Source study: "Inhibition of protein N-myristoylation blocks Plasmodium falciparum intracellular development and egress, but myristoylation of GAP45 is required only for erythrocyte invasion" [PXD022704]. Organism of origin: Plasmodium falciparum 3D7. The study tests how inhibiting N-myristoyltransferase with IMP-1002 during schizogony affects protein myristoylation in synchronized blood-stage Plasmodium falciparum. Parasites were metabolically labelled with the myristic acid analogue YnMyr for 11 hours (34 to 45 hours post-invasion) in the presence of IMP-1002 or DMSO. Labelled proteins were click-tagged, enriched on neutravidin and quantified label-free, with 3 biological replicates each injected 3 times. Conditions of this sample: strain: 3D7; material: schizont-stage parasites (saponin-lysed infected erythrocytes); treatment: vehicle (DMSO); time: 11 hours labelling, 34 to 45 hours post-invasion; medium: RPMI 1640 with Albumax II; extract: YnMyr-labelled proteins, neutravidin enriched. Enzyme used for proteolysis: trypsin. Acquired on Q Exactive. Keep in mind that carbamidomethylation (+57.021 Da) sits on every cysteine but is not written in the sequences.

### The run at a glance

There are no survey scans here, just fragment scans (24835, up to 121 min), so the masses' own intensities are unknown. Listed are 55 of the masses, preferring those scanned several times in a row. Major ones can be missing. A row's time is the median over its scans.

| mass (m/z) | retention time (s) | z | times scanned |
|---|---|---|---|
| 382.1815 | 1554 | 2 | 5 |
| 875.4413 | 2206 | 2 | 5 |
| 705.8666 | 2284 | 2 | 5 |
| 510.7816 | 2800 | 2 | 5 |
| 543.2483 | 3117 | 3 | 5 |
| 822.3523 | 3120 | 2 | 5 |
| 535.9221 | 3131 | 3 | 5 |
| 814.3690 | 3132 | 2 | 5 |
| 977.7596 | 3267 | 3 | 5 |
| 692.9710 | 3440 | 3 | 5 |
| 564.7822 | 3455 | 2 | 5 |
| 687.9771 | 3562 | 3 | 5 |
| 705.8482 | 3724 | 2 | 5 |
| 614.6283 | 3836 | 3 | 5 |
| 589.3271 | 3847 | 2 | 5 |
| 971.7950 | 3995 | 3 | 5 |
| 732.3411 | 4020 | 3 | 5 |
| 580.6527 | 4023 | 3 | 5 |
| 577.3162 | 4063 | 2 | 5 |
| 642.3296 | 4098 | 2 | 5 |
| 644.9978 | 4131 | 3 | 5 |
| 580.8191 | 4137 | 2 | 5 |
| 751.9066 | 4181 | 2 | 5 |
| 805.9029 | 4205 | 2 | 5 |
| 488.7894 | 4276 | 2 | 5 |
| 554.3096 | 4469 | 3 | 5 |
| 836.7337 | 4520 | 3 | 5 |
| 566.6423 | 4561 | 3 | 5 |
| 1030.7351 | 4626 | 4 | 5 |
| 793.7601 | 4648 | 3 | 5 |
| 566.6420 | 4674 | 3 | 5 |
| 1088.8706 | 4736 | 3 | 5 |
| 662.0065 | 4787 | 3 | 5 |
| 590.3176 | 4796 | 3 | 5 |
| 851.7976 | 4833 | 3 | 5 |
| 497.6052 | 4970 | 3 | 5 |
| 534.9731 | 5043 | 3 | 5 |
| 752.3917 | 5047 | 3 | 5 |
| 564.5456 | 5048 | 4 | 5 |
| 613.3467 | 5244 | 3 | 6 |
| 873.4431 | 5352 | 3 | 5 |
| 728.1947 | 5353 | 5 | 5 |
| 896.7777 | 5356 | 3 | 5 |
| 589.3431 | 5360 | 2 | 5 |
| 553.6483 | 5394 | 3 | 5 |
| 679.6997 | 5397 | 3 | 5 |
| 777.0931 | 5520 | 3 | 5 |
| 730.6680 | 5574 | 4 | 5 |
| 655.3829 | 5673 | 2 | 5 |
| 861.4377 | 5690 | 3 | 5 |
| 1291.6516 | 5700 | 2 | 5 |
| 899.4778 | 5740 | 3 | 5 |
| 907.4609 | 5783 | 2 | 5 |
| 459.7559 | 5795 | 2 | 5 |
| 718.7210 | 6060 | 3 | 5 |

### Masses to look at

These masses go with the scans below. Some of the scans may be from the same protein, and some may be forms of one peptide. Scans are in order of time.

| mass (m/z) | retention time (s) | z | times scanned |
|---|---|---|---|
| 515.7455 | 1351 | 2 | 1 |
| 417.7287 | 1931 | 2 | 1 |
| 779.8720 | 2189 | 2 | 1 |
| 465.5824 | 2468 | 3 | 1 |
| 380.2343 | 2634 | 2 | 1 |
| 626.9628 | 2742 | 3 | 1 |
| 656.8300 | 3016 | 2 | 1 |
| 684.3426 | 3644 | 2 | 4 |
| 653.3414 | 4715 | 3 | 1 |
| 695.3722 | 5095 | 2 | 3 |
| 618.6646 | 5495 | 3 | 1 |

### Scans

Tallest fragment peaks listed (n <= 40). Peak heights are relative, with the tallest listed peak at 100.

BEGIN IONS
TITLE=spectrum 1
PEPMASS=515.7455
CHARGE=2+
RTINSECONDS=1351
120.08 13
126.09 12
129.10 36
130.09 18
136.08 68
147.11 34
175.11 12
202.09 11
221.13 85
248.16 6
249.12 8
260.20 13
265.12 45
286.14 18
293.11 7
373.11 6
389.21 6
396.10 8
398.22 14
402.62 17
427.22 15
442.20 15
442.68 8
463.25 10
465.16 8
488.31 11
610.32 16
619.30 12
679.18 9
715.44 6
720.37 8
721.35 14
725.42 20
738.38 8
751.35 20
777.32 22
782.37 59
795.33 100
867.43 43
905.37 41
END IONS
Peaks accounted for:
| m/z | ion |
|---|---|
| 147.11 | y1+ +K |
| 248.16 | y2+ +T |
| 463.25 | y4+ +NT |
| 610.32 | y5+ +F |
| 738.38 | y6+ +Q |
| 867.43 | y7+ +E |
| 293.11 | b2+ +YE |
| 129.10 | y1-H2O+ |
| 130.09 | y1-NH3+ |
| 720.37 | y6-H2O+ |
| 721.35 | y6-NH3+ |
| 265.12 | a2+ |
| 120.08 | imm. F |
| 136.08 | imm. Y |
Match: YEQFNTTK [almost certain]
Source protein: Heptatricopeptide repeat and RAP domain-containing protein, putative (PF3D7_0105200, Q8I289)

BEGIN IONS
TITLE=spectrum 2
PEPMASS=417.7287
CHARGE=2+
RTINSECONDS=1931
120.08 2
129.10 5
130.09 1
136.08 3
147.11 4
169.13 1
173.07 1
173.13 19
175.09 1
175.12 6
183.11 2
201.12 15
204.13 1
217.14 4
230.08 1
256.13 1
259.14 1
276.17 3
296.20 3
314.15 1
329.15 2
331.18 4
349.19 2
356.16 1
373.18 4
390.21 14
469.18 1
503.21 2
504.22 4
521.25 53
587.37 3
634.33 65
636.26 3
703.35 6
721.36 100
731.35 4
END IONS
Peaks accounted for:
| m/z | ion |
|---|---|
| 175.12 | y1+ +R |
| 276.17 | y2+ +T |
| 390.21 | y3+ +N |
| 521.25 | y4+ +M |
| 634.33 | y5+ +I |
| 721.36 | y6+ +S |
| 201.12 | b2+ +IS |
| 259.14 | y2-NH3+ |
| 373.18 | y3-NH3+ |
| 504.22 | y4-NH3+ |
| 183.11 | b2-H2O+ |
| 296.20 | b3-H2O+ |
| 173.13 | a2+ |
Match: ISIMNTR [almost certain]
Source protein: Heptatricopeptide repeat and RAP domain-containing protein, putative (PF3D7_0105200, Q8I289)

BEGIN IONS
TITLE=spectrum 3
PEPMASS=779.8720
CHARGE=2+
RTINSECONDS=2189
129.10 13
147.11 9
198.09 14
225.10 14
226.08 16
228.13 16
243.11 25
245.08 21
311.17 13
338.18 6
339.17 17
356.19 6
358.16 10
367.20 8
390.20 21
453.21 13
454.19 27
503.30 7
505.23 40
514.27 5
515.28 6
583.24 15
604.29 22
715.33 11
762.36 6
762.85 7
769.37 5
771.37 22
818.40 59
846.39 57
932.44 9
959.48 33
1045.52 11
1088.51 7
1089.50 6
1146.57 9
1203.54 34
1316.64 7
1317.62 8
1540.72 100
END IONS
Peaks accounted for:
| m/z | ion |
|---|---|
| 147.11 | y1+ +K |
| 390.20 | y3+ +NE |
| 505.23 | y4+ +D |
| 604.29 | y5+ +V |
| 846.39 | y7+ +NQ |
| 959.48 | y8+ +I |
| 1088.51 | y9+ +E |
| 1203.54 | y10+ +D |
| 1316.64 | y11+ +L |
| 243.11 | b2+ +QN |
| 356.19 | b3+ +L |
| 129.10 | y1-H2O+ |
| 225.10 | b2-H2O+ |
| 226.08 | b2-NH3+ |
| 338.18 | b3-H2O+ |
| 339.17 | b3-NH3+ |
| 453.21 | b4-H2O+ |
| 454.19 | b4-NH3+ |
| 583.24 | b5-NH3+ |
| 228.13 | int NL |
| 245.08 | int DE |
| 358.16 | int LDE |
Match: QNLDEINQVDNEK [almost certain]
Source protein: Heptatricopeptide repeat and RAP domain-containing protein, putative (PF3D7_0105200, Q8I289)

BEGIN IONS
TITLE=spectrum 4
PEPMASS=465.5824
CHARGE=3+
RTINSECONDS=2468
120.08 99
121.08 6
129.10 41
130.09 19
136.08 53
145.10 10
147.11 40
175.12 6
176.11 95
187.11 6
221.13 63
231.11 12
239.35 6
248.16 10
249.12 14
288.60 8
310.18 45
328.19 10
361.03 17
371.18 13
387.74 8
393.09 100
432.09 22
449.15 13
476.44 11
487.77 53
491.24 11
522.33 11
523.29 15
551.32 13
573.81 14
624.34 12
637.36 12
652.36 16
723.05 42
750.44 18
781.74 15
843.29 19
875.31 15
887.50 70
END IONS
Peaks accounted for:
| m/z | ion |
|---|---|
| 147.11 | y1+ +K |
| 310.18 | y2+ +Y |
| 522.33 | y4+ +VI |
| 637.36 | y5+ +D |
| 750.44 | y6+ +I |
| 887.50 | y7+ +H |
| 487.77 | y8++ +S |
| 523.29 | y9++ +A |
| 573.81 | y10++ +T |
| 624.34 | y11++ +T |
| 249.12 | b2+ +FT |
| 129.10 | y1-H2O+ |
| 130.09 | y1-NH3+ |
| 231.11 | b2-H2O+ |
| 221.13 | a2+ |
| 328.19 | int IDV |
| 136.08 | imm. Y |
Match: FTTASHIDVIYK [almost certain]
Source protein: Heptatricopeptide repeat and RAP domain-containing protein, putative (PF3D7_0105200, Q8I289)

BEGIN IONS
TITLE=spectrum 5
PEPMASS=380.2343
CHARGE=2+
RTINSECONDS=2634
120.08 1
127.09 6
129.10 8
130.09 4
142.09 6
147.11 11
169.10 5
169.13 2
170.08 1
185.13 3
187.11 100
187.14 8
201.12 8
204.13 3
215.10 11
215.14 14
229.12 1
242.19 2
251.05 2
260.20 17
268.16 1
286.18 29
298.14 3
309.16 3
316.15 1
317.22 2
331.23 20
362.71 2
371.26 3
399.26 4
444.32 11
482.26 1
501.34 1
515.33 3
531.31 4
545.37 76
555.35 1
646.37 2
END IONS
Peaks accounted for:
| m/z | ion |
|---|---|
| 147.11 | y1+ +K |
| 260.20 | y2+ +L |
| 331.23 | y3+ +A |
| 444.32 | y4+ +L |
| 545.37 | y5+ +T |
| 215.10 | b2+ +DV |
| 316.15 | b3+ +T |
| 129.10 | y1-H2O+ |
| 130.09 | y1-NH3+ |
| 242.19 | y2-H2O+ |
| 298.14 | b3-H2O+ |
| 482.26 | b5-H2O+ |
| 187.11 | a2+ |
| 185.13 | int LA |
| 187.14 | int TL-CO |
| 201.12 | int VT |
| 215.14 | int TL |
| 268.16 | int TLA-H2O |
| 286.18 | int TLA |
| 399.26 | int TLAL |
Match: DVTLALK [highly likely]
Source protein: Heptatricopeptide repeat and RAP domain-containing protein, putative (PF3D7_0105200, Q8I289)

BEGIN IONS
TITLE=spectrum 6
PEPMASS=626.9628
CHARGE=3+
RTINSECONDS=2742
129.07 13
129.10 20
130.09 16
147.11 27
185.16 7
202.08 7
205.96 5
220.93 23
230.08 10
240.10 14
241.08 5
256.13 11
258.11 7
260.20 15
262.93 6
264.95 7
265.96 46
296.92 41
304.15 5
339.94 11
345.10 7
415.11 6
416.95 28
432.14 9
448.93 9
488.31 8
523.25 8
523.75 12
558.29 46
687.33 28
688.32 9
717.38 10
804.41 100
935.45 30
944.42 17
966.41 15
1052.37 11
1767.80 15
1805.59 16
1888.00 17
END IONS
Peaks accounted for:
| m/z | ion |
|---|---|
| 147.11 | y1+ +K |
| 260.20 | y2+ +I |
| 488.31 | y4+ +DI |
| 804.41 | y7+ +SND |
| 935.45 | y8+ +M |
| 558.29 | b5+ |
| 687.33 | b6+ +E |
| 944.42 | b8+ +EQ |
| 129.10 | y1-H2O+ |
| 130.09 | y1-NH3+ |
| 523.25 | y9-H2O++ |
| 523.75 | y9-NH3++ |
| 202.08 | int SN |
| 230.08 | int ND |
| 240.10 | int EQ-H2O |
| 258.11 | int EQ |
| 345.10 | int NDD |
Match: KNDSLEEQMSNDDIIK [almost certain]
Source protein: Heptatricopeptide repeat and RAP domain-containing protein, putative (PF3D7_0105200, Q8I289)

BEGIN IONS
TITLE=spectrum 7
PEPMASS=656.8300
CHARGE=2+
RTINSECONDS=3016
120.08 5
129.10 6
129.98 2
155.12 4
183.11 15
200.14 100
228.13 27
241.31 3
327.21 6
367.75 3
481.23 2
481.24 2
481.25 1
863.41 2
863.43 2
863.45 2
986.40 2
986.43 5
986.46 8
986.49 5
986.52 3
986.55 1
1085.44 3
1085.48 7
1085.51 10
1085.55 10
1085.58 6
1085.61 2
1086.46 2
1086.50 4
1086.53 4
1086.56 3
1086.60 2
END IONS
Peaks accounted for:
| m/z | ion |
|---|---|
| 481.24 | y4+ |
| 986.46 | y9+ |
| 1085.51 | y10+ +V |
| 228.13 | b2+ +NI |
| 327.21 | b3+ +V |
| 129.10 | y1-H2O+ |
| 200.14 | a2+ |
| 120.08 | imm. F |
Match: NIVSGDFVGNYK [about even]
Source protein: Merozoite surface protein 7 (PF3D7_1335100, Q8IDX8), if the peptide is right

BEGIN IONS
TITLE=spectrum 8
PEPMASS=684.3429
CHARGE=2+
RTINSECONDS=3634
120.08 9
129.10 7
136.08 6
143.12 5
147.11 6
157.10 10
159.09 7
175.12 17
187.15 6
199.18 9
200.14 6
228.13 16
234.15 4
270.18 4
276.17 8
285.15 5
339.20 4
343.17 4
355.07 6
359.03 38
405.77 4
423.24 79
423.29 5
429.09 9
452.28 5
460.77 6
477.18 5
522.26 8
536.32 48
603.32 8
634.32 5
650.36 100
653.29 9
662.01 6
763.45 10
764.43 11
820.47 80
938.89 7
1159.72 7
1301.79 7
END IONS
Peaks accounted for: -
Match: no confident match

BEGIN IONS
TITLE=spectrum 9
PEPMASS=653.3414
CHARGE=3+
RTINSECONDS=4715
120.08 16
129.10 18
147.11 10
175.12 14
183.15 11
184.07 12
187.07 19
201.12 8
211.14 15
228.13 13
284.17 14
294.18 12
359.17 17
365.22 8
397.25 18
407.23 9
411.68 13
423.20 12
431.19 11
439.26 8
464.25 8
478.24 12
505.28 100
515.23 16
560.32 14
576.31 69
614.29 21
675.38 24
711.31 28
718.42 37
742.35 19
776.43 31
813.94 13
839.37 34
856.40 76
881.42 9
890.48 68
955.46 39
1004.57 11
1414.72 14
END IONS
Peaks accounted for:
| m/z | ion |
|---|---|
| 147.11 | y1+ +K |
| 294.18 | y2+ +F |
| 505.28 | y4+ +PN |
| 576.31 | y5+ +A |
| 675.38 | y6+ +V |
| 776.43 | y7+ +T |
| 890.48 | y8+ +N |
| 515.23 | b4+ |
| 614.29 | b5+ +V |
| 742.35 | b6+ +Q |
| 856.40 | b7+ +N |
| 955.46 | b8+ +V |
| 478.24 | b8++ |
| 129.10 | y1-H2O+ |
| 839.37 | b7-NH3+ |
| 201.12 | int TV |
| 228.13 | int VQ |
| 359.17 | int PNF |
| 120.08 | imm. F |
Match: TFHEVQNVLNTVAPNFK [almost certain]
Source protein: Heptatricopeptide repeat and RAP domain-containing protein, putative (PF3D7_0105200, Q8I289)

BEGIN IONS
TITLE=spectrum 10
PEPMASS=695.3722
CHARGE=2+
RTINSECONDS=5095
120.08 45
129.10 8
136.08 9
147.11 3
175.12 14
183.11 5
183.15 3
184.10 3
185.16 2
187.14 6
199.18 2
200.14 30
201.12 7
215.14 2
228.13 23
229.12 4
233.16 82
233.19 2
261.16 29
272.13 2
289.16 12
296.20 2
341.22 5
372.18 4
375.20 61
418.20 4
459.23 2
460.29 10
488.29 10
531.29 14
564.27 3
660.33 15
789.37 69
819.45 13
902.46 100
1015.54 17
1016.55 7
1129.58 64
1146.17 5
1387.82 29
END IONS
Peaks accounted for:
| m/z | ion |
|---|---|
| 175.12 | y1+ +R |
| 289.16 | y2+ +N |
| 418.20 | y3+ +E |
| 531.29 | y4+ +I |
| 660.33 | y5+ +E |
| 789.37 | y6+ +E |
| 902.46 | y7+ +I |
| 1015.54 | y8+ +I |
| 1129.58 | y9+ +N |
| 261.16 | b2+ +FI |
| 375.20 | b3+ +N |
| 488.29 | b4+ +I |
| 272.13 | y2-NH3+ |
| 233.16 | a2+ |
| 460.29 | a4+ |
| 200.14 | int IN-CO |
| 228.13 | int IN |
| 341.22 | int INI |
| 372.18 | int IEE |
| 120.08 | imm. F |
Match: FINIIEEIENR [almost certain]
Source protein: Heptatricopeptide repeat and RAP domain-containing protein, putative (PF3D7_0105200, Q8I289)

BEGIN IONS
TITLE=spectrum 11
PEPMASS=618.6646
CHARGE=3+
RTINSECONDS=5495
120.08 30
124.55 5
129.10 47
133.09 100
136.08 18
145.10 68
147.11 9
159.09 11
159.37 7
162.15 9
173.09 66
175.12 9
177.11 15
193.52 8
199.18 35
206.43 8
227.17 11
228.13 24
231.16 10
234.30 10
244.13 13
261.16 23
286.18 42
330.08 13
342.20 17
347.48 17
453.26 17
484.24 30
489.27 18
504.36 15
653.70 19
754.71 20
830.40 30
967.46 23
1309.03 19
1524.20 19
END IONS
Peaks accounted for:
| m/z | ion |
|---|---|
| 147.11 | y1+ +K |
| 261.16 | y2+ +N |
| 830.40 | y7+ |
| 967.46 | y8+ +H |
| 484.24 | y8++ |
| 173.09 | b2+ +TA |
| 286.18 | b3+ +I |
| 129.10 | y1-H2O+ |
| 244.13 | y2-NH3+ |
| 145.10 | a2+ |
| 342.20 | int LID |
| 489.27 | int LIDF |
| 120.08 | imm. F |
| 136.08 | imm. Y |
Match: TAILIDFIHAATYYNK [highly likely]
Source protein: Heptatricopeptide repeat and RAP domain-containing protein, putative (PF3D7_0105200, Q8I289)

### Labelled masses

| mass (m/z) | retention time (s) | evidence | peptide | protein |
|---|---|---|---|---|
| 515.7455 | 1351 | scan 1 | YEQFNTTK | Heptatricopeptide repeat and RAP domain-containing protein, putative (Q8I289) |
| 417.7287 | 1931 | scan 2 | ISIMNTR | Heptatricopeptide repeat and RAP domain-containing protein, putative (Q8I289) |
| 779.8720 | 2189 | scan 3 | QNLDEINQVDNEK | Heptatricopeptide repeat and RAP domain-containing protein, putative (Q8I289) |
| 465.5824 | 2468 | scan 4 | FTTASHIDVIYK | Heptatricopeptide repeat and RAP domain-containing protein, putative (Q8I289) |
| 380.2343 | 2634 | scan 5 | DVTLALK | Heptatricopeptide repeat and RAP domain-containing protein, putative (Q8I289) |
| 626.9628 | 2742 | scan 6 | KNDSLEEQMSNDDIIK | Heptatricopeptide repeat and RAP domain-containing protein, putative (Q8I289) |
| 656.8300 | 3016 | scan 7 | NIVSGDFVGNYK (only a guess) | Merozoite surface protein 7 (Q8IDX8), if the peptide is right |
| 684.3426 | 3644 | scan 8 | unknown | - |
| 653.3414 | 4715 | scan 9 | TFHEVQNVLNTVAPNFK | Heptatricopeptide repeat and RAP domain-containing protein, putative (Q8I289) |
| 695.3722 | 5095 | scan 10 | FINIIEEIENR | Heptatricopeptide repeat and RAP domain-containing protein, putative (Q8I289) |
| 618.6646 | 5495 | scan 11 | TAILIDFIHAATYYNK | Heptatricopeptide repeat and RAP domain-containing protein, putative (Q8I289) |

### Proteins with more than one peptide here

- Scans 1, 2, 3, 4, 5, 6, 9, 10 and 11: 9 peptides of Heptatricopeptide repeat and RAP domain-containing protein, putative (PF3D7_0105200, Q8I289). These scans cover residues 67-82, 119-136, 250-256, 300-311, 352-375, 448-464 and 547-559 of its 568 residues.